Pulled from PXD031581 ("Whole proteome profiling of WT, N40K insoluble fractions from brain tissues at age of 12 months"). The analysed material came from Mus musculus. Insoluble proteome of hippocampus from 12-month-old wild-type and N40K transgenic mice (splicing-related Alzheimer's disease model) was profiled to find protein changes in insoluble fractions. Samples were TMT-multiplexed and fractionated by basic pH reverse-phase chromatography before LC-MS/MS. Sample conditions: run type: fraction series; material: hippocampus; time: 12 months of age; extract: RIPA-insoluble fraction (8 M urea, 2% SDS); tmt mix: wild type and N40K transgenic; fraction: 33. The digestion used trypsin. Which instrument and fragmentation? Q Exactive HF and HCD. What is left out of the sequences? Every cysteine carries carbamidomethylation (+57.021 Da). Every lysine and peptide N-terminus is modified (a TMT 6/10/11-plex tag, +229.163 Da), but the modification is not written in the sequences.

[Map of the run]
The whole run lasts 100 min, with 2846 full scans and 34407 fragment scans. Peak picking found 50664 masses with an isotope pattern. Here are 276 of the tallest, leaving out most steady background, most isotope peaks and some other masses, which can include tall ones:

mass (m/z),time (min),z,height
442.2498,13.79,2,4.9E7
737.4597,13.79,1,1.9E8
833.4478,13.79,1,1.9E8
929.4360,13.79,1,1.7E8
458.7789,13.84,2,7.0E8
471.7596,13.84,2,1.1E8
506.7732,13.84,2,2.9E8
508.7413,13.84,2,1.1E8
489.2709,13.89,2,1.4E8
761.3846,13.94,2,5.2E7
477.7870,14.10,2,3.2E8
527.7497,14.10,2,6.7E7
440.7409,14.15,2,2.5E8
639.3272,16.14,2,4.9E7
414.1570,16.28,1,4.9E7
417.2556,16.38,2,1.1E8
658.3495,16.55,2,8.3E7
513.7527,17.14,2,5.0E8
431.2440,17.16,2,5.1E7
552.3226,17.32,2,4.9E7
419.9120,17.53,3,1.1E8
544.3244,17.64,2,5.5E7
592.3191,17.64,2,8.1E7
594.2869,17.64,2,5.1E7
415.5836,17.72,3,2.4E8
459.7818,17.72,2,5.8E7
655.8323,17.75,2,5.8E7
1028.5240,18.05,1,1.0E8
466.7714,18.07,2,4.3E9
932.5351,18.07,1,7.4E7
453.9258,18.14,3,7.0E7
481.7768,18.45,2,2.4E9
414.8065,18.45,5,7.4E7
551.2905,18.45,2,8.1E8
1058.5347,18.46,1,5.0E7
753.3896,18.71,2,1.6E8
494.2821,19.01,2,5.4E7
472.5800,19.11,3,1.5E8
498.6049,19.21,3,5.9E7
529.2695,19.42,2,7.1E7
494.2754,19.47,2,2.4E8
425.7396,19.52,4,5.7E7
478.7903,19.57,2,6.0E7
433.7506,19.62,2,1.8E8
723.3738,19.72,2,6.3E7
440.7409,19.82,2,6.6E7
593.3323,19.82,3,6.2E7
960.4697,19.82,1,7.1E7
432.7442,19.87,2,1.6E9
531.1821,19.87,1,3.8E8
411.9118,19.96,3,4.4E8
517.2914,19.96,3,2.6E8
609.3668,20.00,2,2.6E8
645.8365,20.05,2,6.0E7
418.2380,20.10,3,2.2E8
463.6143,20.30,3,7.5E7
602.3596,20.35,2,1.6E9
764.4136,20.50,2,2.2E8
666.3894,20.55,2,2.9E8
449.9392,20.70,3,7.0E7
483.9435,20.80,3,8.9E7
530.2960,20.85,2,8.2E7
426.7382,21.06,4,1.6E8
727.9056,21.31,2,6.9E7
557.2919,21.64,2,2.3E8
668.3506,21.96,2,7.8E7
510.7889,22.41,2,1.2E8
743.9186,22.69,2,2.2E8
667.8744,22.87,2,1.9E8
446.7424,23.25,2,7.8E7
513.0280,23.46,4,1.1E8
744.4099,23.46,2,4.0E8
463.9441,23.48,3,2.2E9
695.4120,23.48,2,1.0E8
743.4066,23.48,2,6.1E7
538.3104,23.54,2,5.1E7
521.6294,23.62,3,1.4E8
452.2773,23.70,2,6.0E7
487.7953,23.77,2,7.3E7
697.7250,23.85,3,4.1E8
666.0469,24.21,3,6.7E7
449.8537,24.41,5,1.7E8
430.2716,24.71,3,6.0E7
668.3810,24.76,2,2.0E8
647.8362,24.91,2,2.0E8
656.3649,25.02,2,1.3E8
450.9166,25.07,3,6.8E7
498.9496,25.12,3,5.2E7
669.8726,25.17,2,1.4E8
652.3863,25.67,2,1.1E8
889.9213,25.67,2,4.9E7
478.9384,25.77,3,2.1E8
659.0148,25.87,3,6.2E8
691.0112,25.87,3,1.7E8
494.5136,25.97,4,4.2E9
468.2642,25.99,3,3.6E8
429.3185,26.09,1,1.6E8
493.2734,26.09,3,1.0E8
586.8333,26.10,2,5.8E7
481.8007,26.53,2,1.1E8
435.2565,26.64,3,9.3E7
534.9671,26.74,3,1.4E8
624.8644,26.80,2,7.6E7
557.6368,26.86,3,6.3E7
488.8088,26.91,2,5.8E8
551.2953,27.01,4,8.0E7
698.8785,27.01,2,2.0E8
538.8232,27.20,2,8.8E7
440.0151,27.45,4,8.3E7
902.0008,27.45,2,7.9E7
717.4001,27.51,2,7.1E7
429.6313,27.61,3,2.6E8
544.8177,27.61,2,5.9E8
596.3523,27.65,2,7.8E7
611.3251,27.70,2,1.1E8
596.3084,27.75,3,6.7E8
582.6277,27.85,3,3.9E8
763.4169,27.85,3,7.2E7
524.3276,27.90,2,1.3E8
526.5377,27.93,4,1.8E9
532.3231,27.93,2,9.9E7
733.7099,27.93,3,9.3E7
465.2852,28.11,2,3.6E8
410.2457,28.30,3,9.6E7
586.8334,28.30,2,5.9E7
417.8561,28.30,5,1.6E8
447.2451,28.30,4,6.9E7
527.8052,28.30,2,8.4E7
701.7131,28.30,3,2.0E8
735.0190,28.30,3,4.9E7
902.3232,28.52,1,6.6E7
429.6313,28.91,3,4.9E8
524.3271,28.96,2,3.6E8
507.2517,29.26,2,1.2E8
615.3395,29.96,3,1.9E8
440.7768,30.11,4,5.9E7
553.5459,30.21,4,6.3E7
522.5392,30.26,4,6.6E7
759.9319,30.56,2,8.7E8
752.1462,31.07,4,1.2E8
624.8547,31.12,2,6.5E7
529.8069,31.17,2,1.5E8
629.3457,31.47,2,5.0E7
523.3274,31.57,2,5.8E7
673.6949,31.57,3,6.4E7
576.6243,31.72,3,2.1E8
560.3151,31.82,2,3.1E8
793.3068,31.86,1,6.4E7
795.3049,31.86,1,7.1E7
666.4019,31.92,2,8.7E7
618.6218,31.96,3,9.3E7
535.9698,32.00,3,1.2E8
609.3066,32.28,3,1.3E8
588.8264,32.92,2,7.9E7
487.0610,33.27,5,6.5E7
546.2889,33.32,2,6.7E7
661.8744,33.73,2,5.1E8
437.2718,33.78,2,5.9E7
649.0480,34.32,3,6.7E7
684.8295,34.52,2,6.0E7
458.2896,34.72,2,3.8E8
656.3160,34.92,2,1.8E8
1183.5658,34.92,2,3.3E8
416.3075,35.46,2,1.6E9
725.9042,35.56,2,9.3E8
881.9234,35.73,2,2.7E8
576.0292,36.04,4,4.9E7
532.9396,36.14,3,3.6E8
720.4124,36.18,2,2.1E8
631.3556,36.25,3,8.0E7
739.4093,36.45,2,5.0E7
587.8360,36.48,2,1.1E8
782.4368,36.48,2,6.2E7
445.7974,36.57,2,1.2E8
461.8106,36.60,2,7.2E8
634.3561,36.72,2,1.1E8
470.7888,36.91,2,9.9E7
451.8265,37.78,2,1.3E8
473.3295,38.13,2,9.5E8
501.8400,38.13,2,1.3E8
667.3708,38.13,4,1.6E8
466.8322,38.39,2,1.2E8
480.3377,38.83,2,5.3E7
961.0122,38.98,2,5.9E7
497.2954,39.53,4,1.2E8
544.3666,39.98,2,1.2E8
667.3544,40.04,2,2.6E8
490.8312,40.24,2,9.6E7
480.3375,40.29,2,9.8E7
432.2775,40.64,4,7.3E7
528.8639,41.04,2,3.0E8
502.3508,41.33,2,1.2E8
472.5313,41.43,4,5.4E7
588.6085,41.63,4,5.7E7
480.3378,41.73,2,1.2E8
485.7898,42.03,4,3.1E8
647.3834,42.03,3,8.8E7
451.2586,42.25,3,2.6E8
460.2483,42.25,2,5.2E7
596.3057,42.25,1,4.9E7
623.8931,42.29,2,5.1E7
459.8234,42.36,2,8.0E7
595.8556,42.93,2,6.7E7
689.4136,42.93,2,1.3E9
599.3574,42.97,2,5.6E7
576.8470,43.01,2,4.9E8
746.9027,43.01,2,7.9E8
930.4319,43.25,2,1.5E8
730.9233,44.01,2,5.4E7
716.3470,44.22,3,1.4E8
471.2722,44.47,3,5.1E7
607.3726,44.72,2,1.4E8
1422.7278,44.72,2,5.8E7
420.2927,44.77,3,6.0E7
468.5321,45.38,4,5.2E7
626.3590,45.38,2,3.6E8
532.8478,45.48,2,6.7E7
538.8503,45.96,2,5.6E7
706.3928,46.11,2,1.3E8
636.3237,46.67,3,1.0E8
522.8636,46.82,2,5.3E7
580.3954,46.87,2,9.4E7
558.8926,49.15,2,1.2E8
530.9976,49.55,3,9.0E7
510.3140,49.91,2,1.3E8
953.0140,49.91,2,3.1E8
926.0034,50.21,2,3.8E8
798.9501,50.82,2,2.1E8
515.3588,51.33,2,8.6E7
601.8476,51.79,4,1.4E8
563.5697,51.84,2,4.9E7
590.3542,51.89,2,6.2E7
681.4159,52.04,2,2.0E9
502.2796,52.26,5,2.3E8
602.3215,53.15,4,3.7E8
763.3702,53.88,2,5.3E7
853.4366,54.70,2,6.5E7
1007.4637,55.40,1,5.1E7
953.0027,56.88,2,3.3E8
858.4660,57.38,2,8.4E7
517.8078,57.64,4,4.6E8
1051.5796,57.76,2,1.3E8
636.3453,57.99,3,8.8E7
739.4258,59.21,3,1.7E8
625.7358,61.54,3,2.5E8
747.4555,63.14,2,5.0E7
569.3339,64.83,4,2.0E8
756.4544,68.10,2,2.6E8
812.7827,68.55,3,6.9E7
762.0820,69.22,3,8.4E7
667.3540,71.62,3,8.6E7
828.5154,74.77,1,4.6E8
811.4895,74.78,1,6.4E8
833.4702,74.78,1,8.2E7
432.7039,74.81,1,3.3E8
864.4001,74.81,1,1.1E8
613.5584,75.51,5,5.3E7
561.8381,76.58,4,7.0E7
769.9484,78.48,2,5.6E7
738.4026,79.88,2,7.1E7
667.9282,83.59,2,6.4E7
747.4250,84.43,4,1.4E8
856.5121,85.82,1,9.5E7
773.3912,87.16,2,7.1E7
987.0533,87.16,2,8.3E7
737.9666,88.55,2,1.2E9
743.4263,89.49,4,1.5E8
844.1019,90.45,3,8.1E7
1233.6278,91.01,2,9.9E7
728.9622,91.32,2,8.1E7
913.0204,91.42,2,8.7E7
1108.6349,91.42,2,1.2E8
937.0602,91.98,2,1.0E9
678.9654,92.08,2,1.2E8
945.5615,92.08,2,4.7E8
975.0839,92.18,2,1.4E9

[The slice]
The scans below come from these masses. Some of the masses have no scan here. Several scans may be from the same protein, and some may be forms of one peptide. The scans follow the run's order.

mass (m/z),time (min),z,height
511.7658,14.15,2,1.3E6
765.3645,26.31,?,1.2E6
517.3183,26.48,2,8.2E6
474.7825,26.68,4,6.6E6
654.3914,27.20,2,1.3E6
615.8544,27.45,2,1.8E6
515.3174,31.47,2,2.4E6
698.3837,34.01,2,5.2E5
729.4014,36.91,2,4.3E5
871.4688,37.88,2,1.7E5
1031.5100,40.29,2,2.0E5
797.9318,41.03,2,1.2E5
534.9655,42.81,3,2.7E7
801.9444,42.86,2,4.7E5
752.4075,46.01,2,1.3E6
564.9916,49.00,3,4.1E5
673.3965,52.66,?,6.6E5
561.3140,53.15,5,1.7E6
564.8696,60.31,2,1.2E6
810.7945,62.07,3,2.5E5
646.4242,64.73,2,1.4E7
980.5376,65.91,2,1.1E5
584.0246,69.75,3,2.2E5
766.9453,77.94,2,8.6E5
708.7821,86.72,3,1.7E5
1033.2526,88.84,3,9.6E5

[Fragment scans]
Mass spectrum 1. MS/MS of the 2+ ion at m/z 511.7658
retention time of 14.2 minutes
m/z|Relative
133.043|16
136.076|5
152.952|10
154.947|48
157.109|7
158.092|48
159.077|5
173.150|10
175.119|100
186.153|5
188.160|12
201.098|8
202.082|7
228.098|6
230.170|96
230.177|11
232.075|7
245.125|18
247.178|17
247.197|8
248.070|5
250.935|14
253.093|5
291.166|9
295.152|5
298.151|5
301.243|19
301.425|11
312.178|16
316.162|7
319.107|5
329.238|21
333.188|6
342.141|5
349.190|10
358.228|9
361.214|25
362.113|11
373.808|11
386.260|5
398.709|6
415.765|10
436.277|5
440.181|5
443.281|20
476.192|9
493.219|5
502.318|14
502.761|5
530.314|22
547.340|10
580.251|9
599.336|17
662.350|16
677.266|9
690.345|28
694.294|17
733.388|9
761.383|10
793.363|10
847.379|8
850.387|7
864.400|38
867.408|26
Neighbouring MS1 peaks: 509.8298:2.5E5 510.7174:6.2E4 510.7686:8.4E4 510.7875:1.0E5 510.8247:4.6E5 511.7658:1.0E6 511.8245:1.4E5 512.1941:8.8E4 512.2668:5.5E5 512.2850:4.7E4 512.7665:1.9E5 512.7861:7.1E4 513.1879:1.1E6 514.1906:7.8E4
Top candidate: VNSCASR
Probability correct: 99%
Interpreted peaks: 133.043 = imm(C(cam)) | 157.109 = y1-H2O | 158.092 = y1-NH3 | 175.119 = y1 | 230.170 = tag ion | 245.125 = y2-NH3 | 301.243 = a1 | 316.162 = y3-NH3 | 319.107 = int SCA | 329.238 = b1 | 333.188 = y3 | 362.113 = int NSC | 443.281 = b2 | 476.192 = y4-NH3 | 493.219 = y4 | 502.318 = a3 | 502.761 = precursor-H2O 2+ | 530.314 = b3 | 580.251 = y5 | 662.350 = a4 | 677.266 = y6-NH3 | 690.345 = b4 | 694.294 = y6 | 733.388 = a5 | 761.383 = b5

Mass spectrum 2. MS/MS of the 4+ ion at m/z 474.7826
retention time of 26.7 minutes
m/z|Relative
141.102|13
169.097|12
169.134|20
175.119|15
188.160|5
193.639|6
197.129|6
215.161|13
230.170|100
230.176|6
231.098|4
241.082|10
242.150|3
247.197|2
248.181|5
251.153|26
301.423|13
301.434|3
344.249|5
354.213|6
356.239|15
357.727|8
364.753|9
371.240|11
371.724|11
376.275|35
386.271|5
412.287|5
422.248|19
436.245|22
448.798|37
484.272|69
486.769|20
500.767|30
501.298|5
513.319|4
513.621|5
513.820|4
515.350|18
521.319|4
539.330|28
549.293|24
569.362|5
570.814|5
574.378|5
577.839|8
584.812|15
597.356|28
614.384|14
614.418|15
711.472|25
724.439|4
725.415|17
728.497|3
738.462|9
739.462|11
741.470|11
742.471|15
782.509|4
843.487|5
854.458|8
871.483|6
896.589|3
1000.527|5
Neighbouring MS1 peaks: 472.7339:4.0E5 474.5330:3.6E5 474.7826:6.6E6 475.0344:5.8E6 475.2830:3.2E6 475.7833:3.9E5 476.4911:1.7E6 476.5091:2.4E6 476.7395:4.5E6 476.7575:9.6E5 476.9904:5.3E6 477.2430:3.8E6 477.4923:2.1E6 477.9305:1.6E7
Top candidate: RDLQEEPAPVRK
Probability correct: 99%
Interpreted peaks: 141.102 = int PA-CO | 169.097 = int PA | 169.134 = int PV-CO | 193.639 = b1 2+ | 197.129 = int PV | 230.170 = tag ion | 242.150 = b2-H2O 2+ | 251.153 = b2 2+ | 356.239 = y4-NH3 2+ | 364.753 = y4 2+ | 371.724 = b4 2+ | 376.275 = y1 | 386.271 = b1 | 436.245 = b5 2+ | 448.798 = y6 2+ | 484.272 = b2-NH3 | 500.767 = b6 2+ | 501.298 = b2 | 513.319 = y7 2+ | 513.820 = y7 2+ isotope | 515.350 = y2-NH3 | 521.319 = int PAPVR | 549.293 = b7 2+ | 577.839 = y8 2+ | 584.812 = b8 2+ | 597.356 = b3-NH3 | 614.384 = b3 | 614.418 = y3-NH3 | 711.472 = y4-NH3 | 725.415 = b4-NH3 | 728.497 = y4 | 782.509 = y5-NH3 | 843.487 = a5 | 854.458 = b5-NH3 | 871.483 = b5 | 896.589 = y6 | 1000.527 = b6

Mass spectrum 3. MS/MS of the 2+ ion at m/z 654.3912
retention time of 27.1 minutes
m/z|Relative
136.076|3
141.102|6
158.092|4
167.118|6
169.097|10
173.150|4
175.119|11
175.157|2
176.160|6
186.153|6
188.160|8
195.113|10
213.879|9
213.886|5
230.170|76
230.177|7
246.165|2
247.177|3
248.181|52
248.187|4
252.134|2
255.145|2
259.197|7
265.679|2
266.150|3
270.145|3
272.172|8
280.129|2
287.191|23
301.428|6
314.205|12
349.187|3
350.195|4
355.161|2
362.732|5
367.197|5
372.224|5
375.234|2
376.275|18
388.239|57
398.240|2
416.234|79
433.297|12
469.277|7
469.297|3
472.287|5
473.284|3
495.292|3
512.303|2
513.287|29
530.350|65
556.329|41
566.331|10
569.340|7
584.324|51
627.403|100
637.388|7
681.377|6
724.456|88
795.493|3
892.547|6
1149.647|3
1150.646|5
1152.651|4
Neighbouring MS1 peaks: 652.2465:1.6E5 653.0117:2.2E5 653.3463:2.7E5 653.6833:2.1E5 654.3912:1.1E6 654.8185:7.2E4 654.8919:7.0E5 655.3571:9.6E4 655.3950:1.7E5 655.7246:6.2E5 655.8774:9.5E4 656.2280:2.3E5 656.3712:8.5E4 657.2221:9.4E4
Top candidate: GEPAPPPGK
Probability correct: 99%
Interpreted peaks: 141.102 = int PA-CO | 167.118 = int PP-CO | 169.097 = int PA | 195.113 = int PP | 230.170 = tag ion | 252.134 = int PPG | 259.197 = a1 | 266.150 = int PAP | 287.191 = b1 | 314.205 = y4 2+ | 349.187 = int PPPG | 362.732 = y5 2+ | 376.275 = y1 | 388.239 = a2 | 416.234 = b2 | 433.297 = y2 | 513.287 = b3 | 530.350 = y3 | 556.329 = a4 | 584.324 = b4 | 627.403 = y4 | 681.377 = b5 | 724.456 = y5 | 795.493 = y6 | 892.547 = y7

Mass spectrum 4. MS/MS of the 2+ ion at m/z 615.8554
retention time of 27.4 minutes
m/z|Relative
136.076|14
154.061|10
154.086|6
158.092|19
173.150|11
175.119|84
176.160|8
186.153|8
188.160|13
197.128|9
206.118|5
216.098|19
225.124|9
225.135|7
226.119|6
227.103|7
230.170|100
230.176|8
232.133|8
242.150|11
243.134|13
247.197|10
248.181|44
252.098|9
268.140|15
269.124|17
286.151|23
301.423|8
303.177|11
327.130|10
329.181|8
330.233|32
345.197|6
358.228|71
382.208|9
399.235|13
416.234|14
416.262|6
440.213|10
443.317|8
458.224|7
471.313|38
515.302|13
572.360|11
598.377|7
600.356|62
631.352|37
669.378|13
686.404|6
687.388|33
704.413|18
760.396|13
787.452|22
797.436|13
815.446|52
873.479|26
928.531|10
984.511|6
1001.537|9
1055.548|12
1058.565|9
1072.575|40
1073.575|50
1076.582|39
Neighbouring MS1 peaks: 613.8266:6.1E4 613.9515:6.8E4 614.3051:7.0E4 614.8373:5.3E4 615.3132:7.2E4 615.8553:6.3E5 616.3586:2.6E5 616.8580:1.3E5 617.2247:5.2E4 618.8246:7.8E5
Top candidate: QLESQLQR
Probability correct: 99%
Interpreted peaks: 158.092 = y1-NH3 | 175.119 = y1 | 216.098 = int SQ | 225.124 = int LE-H2O | 230.170 = tag ion | 242.150 = int QL | 243.134 = int LE | 286.151 = y2-NH3 | 303.177 = y2 | 329.181 = int SQL | 330.233 = a1 | 358.228 = b1 | 399.235 = y3-NH3 | 416.262 = y3 | 443.317 = a2 | 458.224 = int LESQ | 471.313 = b2 | 572.360 = a3 | 600.356 = b3 | 631.352 = y5 | 669.378 = b4-H2O | 687.388 = b4 | 760.396 = y6 | 787.452 = a5 | 797.436 = b5-H2O | 815.446 = b5 | 873.479 = y7 | 928.531 = b6

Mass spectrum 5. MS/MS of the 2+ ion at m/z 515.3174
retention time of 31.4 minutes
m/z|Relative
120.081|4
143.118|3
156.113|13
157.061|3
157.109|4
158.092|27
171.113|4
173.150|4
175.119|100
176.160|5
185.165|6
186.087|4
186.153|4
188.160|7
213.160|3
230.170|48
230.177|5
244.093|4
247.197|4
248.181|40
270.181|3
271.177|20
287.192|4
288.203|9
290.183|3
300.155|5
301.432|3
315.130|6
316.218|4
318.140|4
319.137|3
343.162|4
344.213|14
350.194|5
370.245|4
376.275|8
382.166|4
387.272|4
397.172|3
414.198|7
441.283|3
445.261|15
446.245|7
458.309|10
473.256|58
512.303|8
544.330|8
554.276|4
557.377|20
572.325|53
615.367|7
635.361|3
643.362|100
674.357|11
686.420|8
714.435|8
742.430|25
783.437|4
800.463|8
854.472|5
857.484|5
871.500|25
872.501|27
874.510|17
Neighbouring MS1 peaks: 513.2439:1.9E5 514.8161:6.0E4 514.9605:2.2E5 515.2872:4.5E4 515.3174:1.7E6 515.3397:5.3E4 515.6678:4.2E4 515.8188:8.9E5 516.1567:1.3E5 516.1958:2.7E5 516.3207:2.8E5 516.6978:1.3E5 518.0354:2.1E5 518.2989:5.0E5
Top candidate: NEVAVLR
Probability correct: 99%
Interpreted peaks: 143.118 = int VA-CO | 157.109 = y1-H2O | 158.092 = y1-NH3 | 171.113 = int VA | 175.119 = y1 | 185.165 = int VL-CO | 213.160 = int VL | 230.170 = tag ion | 270.181 = int VAV | 271.177 = y2-NH3 | 288.203 = y2 | 300.155 = int EVA | 316.218 = a1 | 344.213 = b1 | 370.245 = y3-NH3 | 387.272 = y3 | 441.283 = y4-NH3 | 445.261 = a2 | 458.309 = y4 | 473.256 = b2 | 544.330 = a3 | 557.377 = y5 | 572.325 = b3 | 615.367 = a4 | 643.362 = b4 | 686.420 = y6 | 714.435 = a5 | 742.430 = b5

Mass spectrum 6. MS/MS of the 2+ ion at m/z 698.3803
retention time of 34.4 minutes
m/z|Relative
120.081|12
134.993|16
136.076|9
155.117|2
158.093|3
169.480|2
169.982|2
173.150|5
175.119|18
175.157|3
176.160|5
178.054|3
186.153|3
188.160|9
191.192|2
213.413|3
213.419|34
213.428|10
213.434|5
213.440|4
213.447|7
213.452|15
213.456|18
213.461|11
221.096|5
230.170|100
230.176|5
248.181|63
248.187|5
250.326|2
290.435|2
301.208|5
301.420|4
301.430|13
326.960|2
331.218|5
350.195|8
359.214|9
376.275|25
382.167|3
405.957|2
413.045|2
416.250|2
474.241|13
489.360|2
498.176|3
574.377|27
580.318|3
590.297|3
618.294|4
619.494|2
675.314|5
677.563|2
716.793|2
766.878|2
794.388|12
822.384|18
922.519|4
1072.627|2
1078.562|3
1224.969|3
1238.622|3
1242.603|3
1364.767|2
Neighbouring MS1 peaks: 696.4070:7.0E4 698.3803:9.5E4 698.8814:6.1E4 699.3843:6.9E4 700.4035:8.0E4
Top candidate: EDGSGFPTK
Probability correct: 98%
Interpreted peaks: 120.081 = imm(F) | 230.170 = tag ion | 331.218 = a1 | 359.214 = b1 | 376.275 = y1 | 474.241 = b2 | 574.377 = y3 | 590.297 = a4 | 618.294 = b4 | 675.314 = b5 | 794.388 = a6 | 822.384 = b6 | 922.519 = y7

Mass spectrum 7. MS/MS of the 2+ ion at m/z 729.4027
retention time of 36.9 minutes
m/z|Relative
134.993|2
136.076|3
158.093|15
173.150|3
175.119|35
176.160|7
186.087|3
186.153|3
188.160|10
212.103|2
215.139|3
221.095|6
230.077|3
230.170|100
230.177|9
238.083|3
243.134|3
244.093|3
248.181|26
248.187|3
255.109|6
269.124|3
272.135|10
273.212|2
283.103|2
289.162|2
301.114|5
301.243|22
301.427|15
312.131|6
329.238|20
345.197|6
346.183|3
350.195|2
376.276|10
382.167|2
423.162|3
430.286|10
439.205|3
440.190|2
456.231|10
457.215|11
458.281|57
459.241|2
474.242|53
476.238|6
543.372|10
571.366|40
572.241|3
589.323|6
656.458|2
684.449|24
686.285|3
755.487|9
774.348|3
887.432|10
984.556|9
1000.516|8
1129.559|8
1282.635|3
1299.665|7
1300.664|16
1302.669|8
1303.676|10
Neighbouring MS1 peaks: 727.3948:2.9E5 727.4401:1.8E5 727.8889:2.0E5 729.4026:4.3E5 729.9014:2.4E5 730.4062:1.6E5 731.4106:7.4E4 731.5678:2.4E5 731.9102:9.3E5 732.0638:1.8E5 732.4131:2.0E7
Top candidate: VEIIANDQGNR
Probability correct: 99%
Interpreted peaks: 158.093 = y1-NH3 | 175.119 = y1 | 186.087 = int AN | 215.139 = int EI-CO | 230.077 = int ND | 230.170 = tag ion | 243.134 = int EI | 244.093 = int DQ | 272.135 = y2-NH3 | 289.162 = y2 | 301.114 = int AND | 301.243 = a1 | 329.238 = b1 | 346.183 = y3 | 430.286 = a2 | 456.231 = y4-H2O | 457.215 = y4-NH3 | 458.281 = b2 | 474.242 = y4 | 543.372 = a3 | 571.366 = b3 | 572.241 = y5-NH3 | 656.458 = a4 | 684.449 = b4 | 686.285 = y6-NH3 | 755.487 = b5 | 774.348 = y7 | 887.432 = y8 | 984.556 = b7 | 1000.516 = y9 | 1129.559 = y10

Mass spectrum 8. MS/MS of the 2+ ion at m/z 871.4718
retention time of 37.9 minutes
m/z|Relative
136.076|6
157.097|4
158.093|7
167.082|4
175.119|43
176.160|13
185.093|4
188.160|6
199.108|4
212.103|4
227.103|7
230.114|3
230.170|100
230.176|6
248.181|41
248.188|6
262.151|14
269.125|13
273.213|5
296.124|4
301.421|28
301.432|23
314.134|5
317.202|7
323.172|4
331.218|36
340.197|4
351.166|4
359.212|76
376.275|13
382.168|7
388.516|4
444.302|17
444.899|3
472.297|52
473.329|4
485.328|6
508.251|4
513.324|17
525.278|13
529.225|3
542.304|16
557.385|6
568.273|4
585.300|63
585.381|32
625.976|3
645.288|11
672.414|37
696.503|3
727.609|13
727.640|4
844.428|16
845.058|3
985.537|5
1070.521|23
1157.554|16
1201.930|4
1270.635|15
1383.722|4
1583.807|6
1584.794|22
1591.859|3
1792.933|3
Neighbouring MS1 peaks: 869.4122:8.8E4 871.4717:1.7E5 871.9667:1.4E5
Top candidate: EILSPESQSPNGVR
Probability correct: 99%
Interpreted peaks: 157.097 = int GV | 158.093 = y1-NH3 | 167.082 = int SP-H2O | 175.119 = y1 | 185.093 = int SP | 199.108 = int PE-CO | 212.103 = int PN | 227.103 = int PE | 230.170 = tag ion | 269.125 = int PNG | 296.124 = int SPE-H2O | 314.134 = int SPE | 331.218 = a1 | 359.212 = b1 | 444.302 = a2 | 472.297 = b2 | 525.278 = y5-NH3 | 529.225 = int PESQS | 542.304 = y5 | 557.385 = a3 | 585.381 = b3 | 672.414 = b4 | 844.428 = y8 | 985.537 = b7 | 1070.521 = y10 | 1157.554 = y11 | 1270.635 = y12 | 1383.722 = y13

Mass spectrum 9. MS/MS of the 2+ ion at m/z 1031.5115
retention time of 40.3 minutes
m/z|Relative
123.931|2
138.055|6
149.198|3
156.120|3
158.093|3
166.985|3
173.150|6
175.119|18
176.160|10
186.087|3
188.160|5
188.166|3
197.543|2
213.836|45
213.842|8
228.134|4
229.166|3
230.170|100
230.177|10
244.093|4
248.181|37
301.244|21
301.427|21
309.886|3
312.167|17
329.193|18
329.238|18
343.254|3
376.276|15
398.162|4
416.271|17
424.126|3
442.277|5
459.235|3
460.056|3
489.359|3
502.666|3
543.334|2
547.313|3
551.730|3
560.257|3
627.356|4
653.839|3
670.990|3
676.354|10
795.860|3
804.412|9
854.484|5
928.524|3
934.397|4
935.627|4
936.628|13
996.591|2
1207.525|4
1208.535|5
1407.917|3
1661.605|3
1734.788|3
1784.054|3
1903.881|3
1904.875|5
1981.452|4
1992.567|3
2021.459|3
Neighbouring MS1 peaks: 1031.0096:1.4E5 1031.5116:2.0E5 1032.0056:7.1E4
Top candidate: VSMEQCGGEVQGQIPGR selected as M+1
Probability correct: 99%
Interpreted peaks: 158.093 = y1-NH3 | 175.119 = y1 | 230.170 = tag ion | 244.093 = int GGE | 301.244 = a1 | 312.167 = y3-NH3 | 329.193 = y3 | 329.238 = b1 | 416.271 = b2 | 442.277 = y4 | 547.313 = b3 | 627.356 = y6 | 676.354 = b4 | 804.412 = b5 | 854.484 = y8 | 1207.525 = b9 | 1208.535 = b9 isotope

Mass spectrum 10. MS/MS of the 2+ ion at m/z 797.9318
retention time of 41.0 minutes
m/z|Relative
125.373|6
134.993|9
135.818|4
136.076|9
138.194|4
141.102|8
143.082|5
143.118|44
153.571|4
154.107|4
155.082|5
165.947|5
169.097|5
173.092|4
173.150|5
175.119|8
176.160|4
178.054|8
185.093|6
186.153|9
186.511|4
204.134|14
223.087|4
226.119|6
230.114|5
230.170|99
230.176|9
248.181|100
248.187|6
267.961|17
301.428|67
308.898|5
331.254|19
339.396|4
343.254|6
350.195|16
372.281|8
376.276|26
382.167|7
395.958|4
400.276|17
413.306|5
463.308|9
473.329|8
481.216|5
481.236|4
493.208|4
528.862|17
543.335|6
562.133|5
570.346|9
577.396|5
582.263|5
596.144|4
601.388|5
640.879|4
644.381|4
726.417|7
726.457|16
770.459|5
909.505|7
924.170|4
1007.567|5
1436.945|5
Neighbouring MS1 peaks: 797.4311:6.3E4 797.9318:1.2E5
Top candidate: unidentified

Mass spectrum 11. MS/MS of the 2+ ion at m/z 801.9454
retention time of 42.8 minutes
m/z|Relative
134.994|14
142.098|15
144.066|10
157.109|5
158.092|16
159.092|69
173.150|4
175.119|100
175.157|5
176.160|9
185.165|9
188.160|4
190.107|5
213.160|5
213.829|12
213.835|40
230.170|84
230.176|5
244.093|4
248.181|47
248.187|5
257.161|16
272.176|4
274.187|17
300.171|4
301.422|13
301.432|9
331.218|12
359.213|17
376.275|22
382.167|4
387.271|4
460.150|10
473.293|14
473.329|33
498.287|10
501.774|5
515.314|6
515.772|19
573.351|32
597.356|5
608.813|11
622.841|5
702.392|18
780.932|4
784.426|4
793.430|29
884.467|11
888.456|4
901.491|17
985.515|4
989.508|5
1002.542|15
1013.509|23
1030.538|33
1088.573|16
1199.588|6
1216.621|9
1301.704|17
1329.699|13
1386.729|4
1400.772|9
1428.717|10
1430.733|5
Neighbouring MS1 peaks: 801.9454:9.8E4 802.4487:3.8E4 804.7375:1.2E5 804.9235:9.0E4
Top candidate: ERVTGEEWLVR
Probability correct: 99%
Interpreted peaks: 157.109 = y1-H2O | 158.092 = y1-NH3 | 159.092 = imm(W) | 175.119 = y1 | 185.165 = int LV-CO | 213.160 = int LV | 230.170 = tag ion | 257.161 = y2-NH3 | 272.176 = int WL-CO | 274.187 = y2 | 300.171 = int WL | 331.218 = a1 | 359.213 = b1 | 387.271 = y3 | 498.287 = b2-NH3 | 515.314 = b2 | 515.772 = b7 2+ | 573.351 = y4 | 597.356 = b3-NH3 | 608.813 = b8 2+ | 622.841 = y10 2+ | 702.392 = y5 | 793.430 = precursor-NH3 2+ | 884.467 = b6-NH3 | 888.456 = y7 | 901.491 = b6 | 989.508 = y8 | 1002.542 = a7 | 1013.509 = b7-NH3 | 1030.538 = b7 | 1088.573 = y9 | 1199.588 = b8-NH3 | 1216.621 = b8 | 1301.704 = a9 | 1329.699 = b9

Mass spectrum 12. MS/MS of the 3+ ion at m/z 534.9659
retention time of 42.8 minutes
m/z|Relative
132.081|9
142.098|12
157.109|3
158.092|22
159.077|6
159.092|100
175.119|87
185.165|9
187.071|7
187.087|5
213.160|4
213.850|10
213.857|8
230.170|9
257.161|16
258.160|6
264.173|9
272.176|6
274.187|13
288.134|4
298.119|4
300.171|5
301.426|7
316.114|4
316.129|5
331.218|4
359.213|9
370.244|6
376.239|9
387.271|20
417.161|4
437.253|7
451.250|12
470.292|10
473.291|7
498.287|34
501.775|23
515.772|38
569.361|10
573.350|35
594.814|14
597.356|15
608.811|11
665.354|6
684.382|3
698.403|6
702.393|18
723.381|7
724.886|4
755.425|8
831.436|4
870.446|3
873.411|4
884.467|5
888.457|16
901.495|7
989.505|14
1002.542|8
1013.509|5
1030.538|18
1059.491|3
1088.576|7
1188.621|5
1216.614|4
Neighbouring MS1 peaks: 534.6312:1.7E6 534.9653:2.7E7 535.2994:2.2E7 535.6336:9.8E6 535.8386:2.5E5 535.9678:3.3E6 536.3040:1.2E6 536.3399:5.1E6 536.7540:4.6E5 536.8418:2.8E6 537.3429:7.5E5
The same neutral mass as scan 11, in a different charge state and at about the same time. Recurring here: that scan's y1, y2, y3, y4, y5, y7, y8 and y9.
Top candidate: ERVTGEEWLVR
Probability correct: 99%
Interpreted peaks: 157.109 = y1-H2O | 158.092 = y1-NH3 | 159.077 = int TG | 159.092 = imm(W) | 175.119 = y1 | 185.165 = int LV-CO | 187.071 = int GE | 213.160 = int LV | 230.170 = tag ion | 257.161 = y2-NH3 | 258.160 = b2 2+ | 272.176 = int WL-CO | 274.187 = y2 | 288.134 = int EW-CO | 298.119 = int EW-H2O | 300.171 = int WL | 316.114 = int GEE | 316.129 = int EW | 331.218 = a1 | 359.213 = b1 | 370.244 = y3-NH3 | 387.271 = y3 | 417.161 = int TGEE | 451.250 = b6 2+ | 498.287 = b2-NH3 | 515.772 = b7 2+ | 573.350 = y4 | 597.356 = b3-NH3 | 608.811 = b8 2+ | 665.354 = b9 2+ | 684.382 = y5-H2O | 698.403 = b4-NH3 | 702.393 = y5 | 755.425 = b5-NH3 | 831.436 = y6 | 870.446 = y7-H2O | 884.467 = b6-NH3 | 888.457 = y7 | 901.495 = b6 | 989.505 = y8 | 1002.542 = a7 | 1013.509 = b7-NH3 | 1030.538 = b7 | 1088.576 = y9 | 1188.621 = a8 | 1216.614 = b8

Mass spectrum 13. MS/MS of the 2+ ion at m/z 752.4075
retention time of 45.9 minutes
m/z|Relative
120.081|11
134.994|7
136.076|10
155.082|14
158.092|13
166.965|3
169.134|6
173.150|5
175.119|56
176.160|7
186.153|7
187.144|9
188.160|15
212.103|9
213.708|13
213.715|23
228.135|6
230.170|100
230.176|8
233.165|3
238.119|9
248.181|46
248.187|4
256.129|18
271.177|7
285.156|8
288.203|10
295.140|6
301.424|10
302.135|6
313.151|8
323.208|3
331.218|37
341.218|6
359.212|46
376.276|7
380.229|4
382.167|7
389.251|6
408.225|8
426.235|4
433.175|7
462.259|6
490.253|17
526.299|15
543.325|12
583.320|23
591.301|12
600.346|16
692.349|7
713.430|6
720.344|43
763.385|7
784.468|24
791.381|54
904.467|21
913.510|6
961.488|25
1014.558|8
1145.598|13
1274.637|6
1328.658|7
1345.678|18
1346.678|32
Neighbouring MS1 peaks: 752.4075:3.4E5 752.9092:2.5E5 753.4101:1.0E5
Top candidate: EMTEALGPGTIR
Probability correct: 99%
Interpreted peaks: 155.082 = int GP | 158.092 = y1-NH3 | 175.119 = y1 | 212.103 = int GPG | 230.170 = tag ion | 238.119 = int PGT-H2O | 256.129 = int PGT | 271.177 = y2-NH3 | 288.203 = y2 | 302.135 = int TEA | 313.151 = int GPGT | 331.218 = a1 | 359.212 = b1 | 389.251 = y3 | 433.175 = int MTEA | 462.259 = a2 | 490.253 = b2 | 526.299 = y5-NH3 | 543.325 = y5 | 583.320 = y6-NH3 | 591.301 = b3 | 600.346 = y6 | 692.349 = a4 | 713.430 = y7 | 720.344 = b4 | 763.385 = a5 | 784.468 = y8 | 791.381 = b5 | 904.467 = b6 | 913.510 = y9 | 961.488 = b7 | 1014.558 = y10 | 1145.598 = y11

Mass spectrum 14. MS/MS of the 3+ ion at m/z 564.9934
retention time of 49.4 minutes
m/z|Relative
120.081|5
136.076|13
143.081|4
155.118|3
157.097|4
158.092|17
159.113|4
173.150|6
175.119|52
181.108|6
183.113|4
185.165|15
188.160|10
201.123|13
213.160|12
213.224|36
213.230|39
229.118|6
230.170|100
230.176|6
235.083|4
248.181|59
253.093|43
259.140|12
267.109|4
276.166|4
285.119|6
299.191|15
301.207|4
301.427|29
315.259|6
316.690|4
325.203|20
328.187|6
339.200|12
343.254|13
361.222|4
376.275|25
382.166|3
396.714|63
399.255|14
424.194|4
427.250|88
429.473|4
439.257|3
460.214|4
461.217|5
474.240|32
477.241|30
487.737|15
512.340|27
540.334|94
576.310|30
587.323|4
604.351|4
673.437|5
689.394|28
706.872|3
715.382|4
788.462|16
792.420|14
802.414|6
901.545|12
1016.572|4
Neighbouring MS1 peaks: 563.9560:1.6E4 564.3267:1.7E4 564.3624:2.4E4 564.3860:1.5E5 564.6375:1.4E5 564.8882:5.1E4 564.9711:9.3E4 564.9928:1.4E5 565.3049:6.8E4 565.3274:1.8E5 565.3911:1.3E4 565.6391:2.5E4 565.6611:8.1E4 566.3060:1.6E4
Top candidate: S(-18.01)QIHDIVLVGGSTR
Probability correct: 90%
Interpreted peaks: 157.097 = int VG | 158.092 = y1-NH3 | 175.119 = y1 | 185.165 = int IV-CO | 201.123 = int DI-CO | 213.160 = int IV | 229.118 = int DI | 230.170 = tag ion | 253.093 = int HD | 259.140 = y2-NH3 | 276.166 = y2 | 299.191 = b1 | 328.187 = int DIV | 339.200 = b4 2+ | 396.714 = b5 2+ | 399.255 = a2 | 427.250 = b2 | 460.214 = y5-NH3 | 477.241 = y5 | 512.340 = a3 | 540.334 = b3 | 576.310 = y6 | 689.394 = y7 | 788.462 = y8 | 792.420 = b5 | 901.545 = y9 | 1016.572 = y10

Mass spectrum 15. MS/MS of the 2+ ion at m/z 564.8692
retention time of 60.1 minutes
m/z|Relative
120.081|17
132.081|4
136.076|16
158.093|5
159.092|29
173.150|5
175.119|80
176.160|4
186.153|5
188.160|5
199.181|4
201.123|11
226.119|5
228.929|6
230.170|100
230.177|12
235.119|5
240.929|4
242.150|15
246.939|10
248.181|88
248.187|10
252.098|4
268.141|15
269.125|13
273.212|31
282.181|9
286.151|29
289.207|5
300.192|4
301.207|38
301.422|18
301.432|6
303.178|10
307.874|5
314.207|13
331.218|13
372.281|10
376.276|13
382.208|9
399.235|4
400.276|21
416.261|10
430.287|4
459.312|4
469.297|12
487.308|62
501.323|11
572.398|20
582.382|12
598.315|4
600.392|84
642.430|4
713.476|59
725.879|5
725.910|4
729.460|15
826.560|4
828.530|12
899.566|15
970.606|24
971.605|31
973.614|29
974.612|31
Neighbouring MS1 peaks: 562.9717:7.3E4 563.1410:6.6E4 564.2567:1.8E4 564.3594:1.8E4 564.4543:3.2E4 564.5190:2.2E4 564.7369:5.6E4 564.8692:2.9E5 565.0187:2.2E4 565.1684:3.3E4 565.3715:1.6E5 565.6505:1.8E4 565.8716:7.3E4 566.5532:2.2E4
Top candidate: AVSLLLQR
Probability correct: 99%
Interpreted peaks: 158.093 = y1-NH3 | 175.119 = y1 | 201.123 = int SL | 230.170 = tag ion | 242.150 = int LQ | 273.212 = a1 | 282.181 = int VSL-H2O | 286.151 = y2-NH3 | 300.192 = int VSL | 301.207 = b1 | 303.178 = y2 | 314.207 = int SLL | 372.281 = a2 | 399.235 = y3-NH3 | 400.276 = b2 | 416.261 = y3 | 459.312 = a3 | 469.297 = b3-H2O | 487.308 = b3 | 572.398 = a4 | 582.382 = b4-H2O | 600.392 = b4 | 642.430 = y5 | 713.476 = b5 | 729.460 = y6 | 826.560 = b6 | 828.530 = y7

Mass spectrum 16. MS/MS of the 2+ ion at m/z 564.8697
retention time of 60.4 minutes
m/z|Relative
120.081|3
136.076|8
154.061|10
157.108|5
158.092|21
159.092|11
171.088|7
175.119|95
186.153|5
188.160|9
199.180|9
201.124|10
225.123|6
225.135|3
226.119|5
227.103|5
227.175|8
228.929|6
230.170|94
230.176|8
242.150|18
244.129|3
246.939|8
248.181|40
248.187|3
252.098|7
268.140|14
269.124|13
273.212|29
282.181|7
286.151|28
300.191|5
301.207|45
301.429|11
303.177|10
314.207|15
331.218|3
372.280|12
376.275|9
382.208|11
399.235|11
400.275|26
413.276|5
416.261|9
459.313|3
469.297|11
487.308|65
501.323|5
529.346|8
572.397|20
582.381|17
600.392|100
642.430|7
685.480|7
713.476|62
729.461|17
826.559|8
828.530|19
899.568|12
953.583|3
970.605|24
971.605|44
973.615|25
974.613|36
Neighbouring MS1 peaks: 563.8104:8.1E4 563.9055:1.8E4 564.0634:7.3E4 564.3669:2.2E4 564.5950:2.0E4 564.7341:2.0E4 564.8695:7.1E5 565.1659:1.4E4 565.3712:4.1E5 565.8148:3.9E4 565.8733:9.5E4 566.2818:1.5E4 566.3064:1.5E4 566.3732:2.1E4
The same precursor as scan 15 and at about the same time. Recurring here: scan 15's b5, b6, y1, y2, y3, y5, y6 and y7.
Top candidate: AVSLLLQR
Probability correct: 99%
Interpreted peaks: 157.108 = y1-H2O | 158.092 = y1-NH3 | 175.119 = y1 | 199.180 = int LL-CO | 201.124 = int SL | 227.175 = int LL | 230.170 = tag ion | 242.150 = int LQ | 273.212 = a1 | 282.181 = int VSL-H2O | 286.151 = y2-NH3 | 300.191 = int VSL | 301.207 = b1 | 303.177 = y2 | 314.207 = int SLL | 372.280 = a2 | 399.235 = y3-NH3 | 400.275 = b2 | 413.276 = int VSLL | 416.261 = y3 | 459.313 = a3 | 469.297 = b3-H2O | 487.308 = b3 | 529.346 = y4 | 572.397 = a4 | 582.381 = b4-H2O | 600.392 = b4 | 642.430 = y5 | 685.480 = a5 | 713.476 = b5 | 729.461 = y6 | 826.559 = b6 | 828.530 = y7

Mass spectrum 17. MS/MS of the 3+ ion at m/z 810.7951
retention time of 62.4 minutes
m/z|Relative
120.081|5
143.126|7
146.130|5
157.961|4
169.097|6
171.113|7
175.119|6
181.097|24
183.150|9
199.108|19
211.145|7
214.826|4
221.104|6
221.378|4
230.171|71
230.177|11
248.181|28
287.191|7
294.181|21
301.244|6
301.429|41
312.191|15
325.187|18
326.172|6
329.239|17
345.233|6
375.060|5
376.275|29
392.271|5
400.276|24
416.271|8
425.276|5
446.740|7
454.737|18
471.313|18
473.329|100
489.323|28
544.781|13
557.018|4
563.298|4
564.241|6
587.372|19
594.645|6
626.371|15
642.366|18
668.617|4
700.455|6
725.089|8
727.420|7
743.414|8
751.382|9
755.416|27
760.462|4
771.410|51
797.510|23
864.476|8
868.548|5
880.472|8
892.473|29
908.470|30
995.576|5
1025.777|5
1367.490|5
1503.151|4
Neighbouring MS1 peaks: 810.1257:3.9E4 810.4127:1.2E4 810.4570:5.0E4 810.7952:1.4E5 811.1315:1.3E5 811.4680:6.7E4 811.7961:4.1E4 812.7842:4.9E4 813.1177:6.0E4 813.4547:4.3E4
Top candidate: VAP(+15.99)EEHPTLLTEAPLNPK
Probability correct: 55%
Other contenders: VAPEEHP(+15.99)TLLTEAPLNPK (prob. 15%); none of these (prob. 30%)
Interpreted peaks under the best match: 230.171 = tag ion | 294.181 = int PTL-H2O | 301.244 = a1 | 312.191 = int PTL | 325.187 = int PLN | 329.239 = b1 | 376.275 = y1 | 400.276 = b2 | 425.276 = int PTLL | 454.737 = b6 2+ | 473.329 = y2 | 544.781 = b8-H2O 2+ | 587.372 = y3 | 642.366 = b4 | 700.455 = y4 | 743.414 = a5 | 771.410 = b5 | 797.510 = y5 | 868.548 = y6 | 880.472 = a6 | 908.470 = b6

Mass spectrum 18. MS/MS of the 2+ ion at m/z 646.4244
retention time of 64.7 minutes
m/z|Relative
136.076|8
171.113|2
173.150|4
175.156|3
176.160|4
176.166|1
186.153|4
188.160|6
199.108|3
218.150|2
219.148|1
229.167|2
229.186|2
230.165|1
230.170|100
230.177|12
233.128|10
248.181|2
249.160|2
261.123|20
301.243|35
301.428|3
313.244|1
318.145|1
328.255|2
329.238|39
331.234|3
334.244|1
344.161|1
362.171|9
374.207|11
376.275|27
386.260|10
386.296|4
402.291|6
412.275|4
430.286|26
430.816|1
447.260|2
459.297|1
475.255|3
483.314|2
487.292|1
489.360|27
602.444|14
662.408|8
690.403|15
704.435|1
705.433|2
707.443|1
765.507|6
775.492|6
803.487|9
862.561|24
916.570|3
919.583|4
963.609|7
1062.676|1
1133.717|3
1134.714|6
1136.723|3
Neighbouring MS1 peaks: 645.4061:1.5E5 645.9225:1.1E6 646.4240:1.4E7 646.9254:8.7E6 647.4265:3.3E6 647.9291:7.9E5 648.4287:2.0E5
Top candidate: VTPYILK
Probability correct: 99%
Interpreted peaks: 136.076 = imm(Y) | 171.113 = int TP-CO | 199.108 = int TP | 230.170 = tag ion | 233.128 = int PY-CO | 261.123 = int PY | 301.243 = a1 | 329.238 = b1 | 344.161 = int TPY-H2O | 362.171 = int TPY | 374.207 = int PYI | 376.275 = y1 | 402.291 = a2 | 412.275 = b2-H2O | 430.286 = b2 | 475.255 = int TPYI | 487.292 = int PYIL | 489.360 = y2 | 602.444 = y3 | 662.408 = a4 | 690.403 = b4 | 765.507 = y4 | 775.492 = a5 | 803.487 = b5 | 862.561 = y5 | 916.570 = b6 | 963.609 = y6

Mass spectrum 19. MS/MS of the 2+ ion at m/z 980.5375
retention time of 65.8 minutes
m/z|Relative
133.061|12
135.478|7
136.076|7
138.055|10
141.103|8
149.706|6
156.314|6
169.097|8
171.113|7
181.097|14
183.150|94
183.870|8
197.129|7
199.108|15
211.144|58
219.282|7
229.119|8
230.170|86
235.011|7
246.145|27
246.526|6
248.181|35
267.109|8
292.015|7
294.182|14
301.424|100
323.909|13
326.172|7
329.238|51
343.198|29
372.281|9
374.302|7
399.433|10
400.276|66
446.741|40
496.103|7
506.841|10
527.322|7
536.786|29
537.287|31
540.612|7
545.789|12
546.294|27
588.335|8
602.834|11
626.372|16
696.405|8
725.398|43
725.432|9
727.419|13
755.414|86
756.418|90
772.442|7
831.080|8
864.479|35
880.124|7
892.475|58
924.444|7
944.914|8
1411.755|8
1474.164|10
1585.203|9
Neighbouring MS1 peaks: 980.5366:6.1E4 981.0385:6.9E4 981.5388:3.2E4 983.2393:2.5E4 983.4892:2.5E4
Top candidate: VAPEEHPTLLTEAPLN
Probability correct: 99%
Interpreted peaks: 133.061 = y1 | 229.119 = y2-NH3 | 230.170 = tag ion | 246.145 = y2 | 326.172 = y3-NH3 | 329.238 = b1 | 343.198 = y3 | 372.281 = a2 | 400.276 = b2 | 536.786 = b8-H2O 2+ | 537.287 = b8-H2O 2+ isotope | 545.789 = b8 2+ | 626.372 = b4 | 727.419 = a5 | 755.414 = b5 | 864.479 = a6 | 892.475 = b6

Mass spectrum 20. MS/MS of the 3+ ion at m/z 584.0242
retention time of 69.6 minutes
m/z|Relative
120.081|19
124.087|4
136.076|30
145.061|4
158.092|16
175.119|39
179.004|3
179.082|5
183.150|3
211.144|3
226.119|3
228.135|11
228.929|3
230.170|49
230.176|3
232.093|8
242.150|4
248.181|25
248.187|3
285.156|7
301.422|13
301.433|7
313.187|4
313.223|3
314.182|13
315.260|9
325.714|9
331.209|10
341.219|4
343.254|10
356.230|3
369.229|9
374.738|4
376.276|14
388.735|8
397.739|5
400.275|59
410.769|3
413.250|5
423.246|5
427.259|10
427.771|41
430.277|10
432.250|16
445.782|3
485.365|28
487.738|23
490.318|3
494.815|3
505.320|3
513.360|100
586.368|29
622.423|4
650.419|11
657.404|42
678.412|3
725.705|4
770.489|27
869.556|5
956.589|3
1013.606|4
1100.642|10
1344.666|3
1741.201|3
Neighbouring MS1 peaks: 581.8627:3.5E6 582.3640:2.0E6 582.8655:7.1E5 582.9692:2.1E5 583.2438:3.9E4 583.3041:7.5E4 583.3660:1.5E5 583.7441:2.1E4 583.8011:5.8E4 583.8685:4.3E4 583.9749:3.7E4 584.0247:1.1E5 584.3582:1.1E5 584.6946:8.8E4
Top candidate: IGIHSGSVLAGVVGVR
Probability correct: 99%
Interpreted peaks: 145.061 = int SG | 158.092 = y1-NH3 | 175.119 = y1 | 228.135 = int AGV | 230.170 = tag ion | 232.093 = int SGS | 242.150 = int LAG | 313.187 = int GVVG | 314.182 = y3-NH3 | 315.260 = a1 | 325.714 = b4 2+ | 331.209 = y3 | 341.219 = int VLAG | 343.254 = b1 | 369.229 = b5 2+ | 388.735 = b6-H2O 2+ | 397.739 = b6 2+ | 400.275 = b2 | 413.250 = y4-NH3 | 430.277 = y4 | 432.250 = b7-H2O 2+ | 485.365 = a3 | 513.360 = b3 | 586.368 = y6 | 622.423 = a4 | 650.419 = b4 | 657.404 = y7 | 770.489 = y8 | 869.556 = y9 | 956.589 = y10 | 1013.606 = y11 | 1100.642 = y12

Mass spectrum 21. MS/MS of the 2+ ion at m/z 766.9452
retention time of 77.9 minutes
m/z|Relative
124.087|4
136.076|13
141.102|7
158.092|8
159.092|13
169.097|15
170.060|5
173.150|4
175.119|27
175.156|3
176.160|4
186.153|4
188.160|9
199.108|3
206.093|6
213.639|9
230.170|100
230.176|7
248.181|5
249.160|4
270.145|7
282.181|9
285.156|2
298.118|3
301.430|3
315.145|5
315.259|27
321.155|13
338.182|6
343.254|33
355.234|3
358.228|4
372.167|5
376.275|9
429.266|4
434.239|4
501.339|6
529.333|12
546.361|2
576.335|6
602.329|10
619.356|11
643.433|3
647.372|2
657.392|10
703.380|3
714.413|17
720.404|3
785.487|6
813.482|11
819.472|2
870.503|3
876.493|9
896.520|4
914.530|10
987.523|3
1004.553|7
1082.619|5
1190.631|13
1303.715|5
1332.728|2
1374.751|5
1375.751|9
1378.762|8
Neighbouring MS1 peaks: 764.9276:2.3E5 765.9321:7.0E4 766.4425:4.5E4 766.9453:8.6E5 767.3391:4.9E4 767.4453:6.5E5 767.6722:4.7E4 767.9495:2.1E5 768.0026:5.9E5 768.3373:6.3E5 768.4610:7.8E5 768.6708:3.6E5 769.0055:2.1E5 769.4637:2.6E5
Top candidate: LWQGVTPAIYR
Probability correct: 99%
Interpreted peaks: 136.076 = imm(Y) | 141.102 = int PA-CO | 158.092 = y1-NH3 | 159.092 = imm(W) | 169.097 = int PA | 175.119 = y1 | 199.108 = int TP | 230.170 = tag ion | 270.145 = int TPA | 282.181 = int PAI | 285.156 = int QGV | 315.145 = int WQ | 315.259 = a1 | 321.155 = y2-NH3 | 338.182 = y2 | 343.254 = b1 | 372.167 = int WQG | 434.239 = y3-NH3 | 501.339 = a2 | 529.333 = b2 | 602.329 = y5-NH3 | 619.356 = y5 | 657.392 = b3 | 703.380 = y6-NH3 | 714.413 = b4 | 720.404 = y6 | 785.487 = a5 | 813.482 = b5 | 819.472 = y7 | 876.493 = y8 | 896.520 = b6-H2O | 914.530 = b6 | 987.523 = y9-NH3 | 1004.553 = y9 | 1082.619 = b8 | 1190.631 = y10

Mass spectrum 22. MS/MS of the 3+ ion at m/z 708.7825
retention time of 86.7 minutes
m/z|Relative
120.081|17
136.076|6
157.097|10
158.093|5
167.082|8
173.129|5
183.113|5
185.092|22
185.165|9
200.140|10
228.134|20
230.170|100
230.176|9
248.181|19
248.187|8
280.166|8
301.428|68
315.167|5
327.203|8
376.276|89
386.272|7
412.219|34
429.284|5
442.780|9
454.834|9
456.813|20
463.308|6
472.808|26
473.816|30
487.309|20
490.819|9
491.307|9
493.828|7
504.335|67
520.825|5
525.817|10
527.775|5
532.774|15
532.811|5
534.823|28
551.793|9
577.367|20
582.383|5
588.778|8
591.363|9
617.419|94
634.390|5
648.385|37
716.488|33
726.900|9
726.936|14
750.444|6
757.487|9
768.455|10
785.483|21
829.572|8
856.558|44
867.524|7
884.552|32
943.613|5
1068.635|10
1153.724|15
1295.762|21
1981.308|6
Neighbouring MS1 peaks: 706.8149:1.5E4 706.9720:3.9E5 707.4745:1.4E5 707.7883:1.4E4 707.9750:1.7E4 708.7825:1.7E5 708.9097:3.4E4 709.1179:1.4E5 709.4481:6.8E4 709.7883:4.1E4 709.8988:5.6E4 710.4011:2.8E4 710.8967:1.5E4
Top candidate: RLQGTVPSLNLVLQK
Probability correct: 99%
Interpreted peaks: 157.097 = int PS-CO | 167.082 = int PS-H2O | 185.092 = int PS | 200.140 = int LN-CO | 228.134 = int LN | 230.170 = tag ion | 315.167 = int SLN | 327.203 = int NLV | 376.276 = y1 | 386.272 = b1 | 412.219 = int PSLN | 442.780 = b6 2+ | 487.309 = y2-NH3 | 491.307 = b7 2+ | 504.335 = y2 | 525.817 = b8-H2O 2+ | 534.823 = b8 2+ | 591.363 = b9 2+ | 617.419 = y3 | 648.385 = b10 2+ | 716.488 = y4 | 757.487 = a5 | 768.455 = b5-NH3 | 785.483 = b5 | 829.572 = y5 | 856.558 = a6 | 867.524 = b6-NH3 | 884.552 = b6 | 943.613 = y6 | 1068.635 = b8 | 1295.762 = b10

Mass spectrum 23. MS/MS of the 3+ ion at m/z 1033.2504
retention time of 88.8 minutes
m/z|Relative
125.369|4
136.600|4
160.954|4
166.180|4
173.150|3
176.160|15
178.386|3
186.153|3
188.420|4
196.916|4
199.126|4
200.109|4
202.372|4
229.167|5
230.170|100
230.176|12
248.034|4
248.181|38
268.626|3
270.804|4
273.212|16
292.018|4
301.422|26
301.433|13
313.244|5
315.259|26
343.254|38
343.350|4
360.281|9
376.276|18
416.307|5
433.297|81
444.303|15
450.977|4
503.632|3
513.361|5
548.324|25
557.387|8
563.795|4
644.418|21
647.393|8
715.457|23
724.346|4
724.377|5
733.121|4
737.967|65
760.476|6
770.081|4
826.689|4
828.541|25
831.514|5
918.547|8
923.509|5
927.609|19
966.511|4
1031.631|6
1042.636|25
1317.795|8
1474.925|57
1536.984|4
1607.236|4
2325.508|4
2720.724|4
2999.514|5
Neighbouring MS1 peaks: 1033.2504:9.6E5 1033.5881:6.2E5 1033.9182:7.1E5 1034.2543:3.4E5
Top candidate: no confident match

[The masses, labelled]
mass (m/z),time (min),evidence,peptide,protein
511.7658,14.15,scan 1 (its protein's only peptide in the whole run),VNSCASR,Ccser2 (or a close relative) (rests on one peptide)
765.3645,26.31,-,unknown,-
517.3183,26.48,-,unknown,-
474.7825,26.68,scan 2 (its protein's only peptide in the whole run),RDLQEEPAPVRK,Lrpprc (rests on one peptide)
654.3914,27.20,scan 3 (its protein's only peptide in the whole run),GEPAPPPGK,Zc3h18 (rests on one peptide)
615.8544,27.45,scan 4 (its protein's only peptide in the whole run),QLESQLQR,Drp2 (rests on one peptide)
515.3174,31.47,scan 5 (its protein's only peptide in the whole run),NEVAVLR,Raf1 (rests on one peptide)
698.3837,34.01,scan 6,EDGSGFPTK,Rrp1b
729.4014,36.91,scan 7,VEIIANDQGNR,Hspa8 (or a close relative)
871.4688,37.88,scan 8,EILSPESQSPNGVR,Rrp1b
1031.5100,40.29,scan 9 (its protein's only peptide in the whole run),VSMEQCGGEVQGQIPGR selected as M+1,Dlgap4 (rests on one peptide)
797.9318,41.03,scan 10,unknown,-
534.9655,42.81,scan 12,ERVTGEEWLVR,Mvp
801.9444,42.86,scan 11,ERVTGEEWLVR,Mvp
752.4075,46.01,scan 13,EMTEALGPGTIR,Mvp
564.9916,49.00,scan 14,S(-18.01)QIHDIVLVGGSTR,Hspa8
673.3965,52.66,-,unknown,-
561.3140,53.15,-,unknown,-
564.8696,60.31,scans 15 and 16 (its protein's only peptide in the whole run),AVSLLLQR,Acbd6 (rests on one peptide)
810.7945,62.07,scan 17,VAP(+15.99)EEHPTLLTEAPLNPK (uncertain),"Actc1 (or a close relative), if the peptide is right"
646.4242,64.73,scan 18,VTPYILK,Tomm5
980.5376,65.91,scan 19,VAPEEHPTLLTEAPLN,Actc1 (or a close relative)
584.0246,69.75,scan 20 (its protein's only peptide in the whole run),IGIHSGSVLAGVVGVR,Gucy1a2 (rests on one peptide)
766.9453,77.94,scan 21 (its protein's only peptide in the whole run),LWQGVTPAIYR,Slc25a27 (rests on one peptide)
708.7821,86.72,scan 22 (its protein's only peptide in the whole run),RLQGTVPSLNLVLQK,Ccl27 (rests on one peptide)
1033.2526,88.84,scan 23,unknown,-

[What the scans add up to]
- Scans 6 and 8: 2 peptides of Ribosomal RNA processing protein 1 homolog B (Rrp1b, Q91YK2). These scans cover residues 152-165 and 239-247 of its 724 residues.
- Scans 7 and 14: 2 peptides of Heat shock cognate 71 kDa protein (Hspa8, P63017). These scans cover residues 26-36 and 329-342 of its 646 residues. 1 of the peptides could also come from a close relative.
- Scans 11, 12 and 13: 2 peptides of Major vault protein (Mvp, Q9EQK5). These scans cover residues 189-199 and 797-808 of its 861 residues.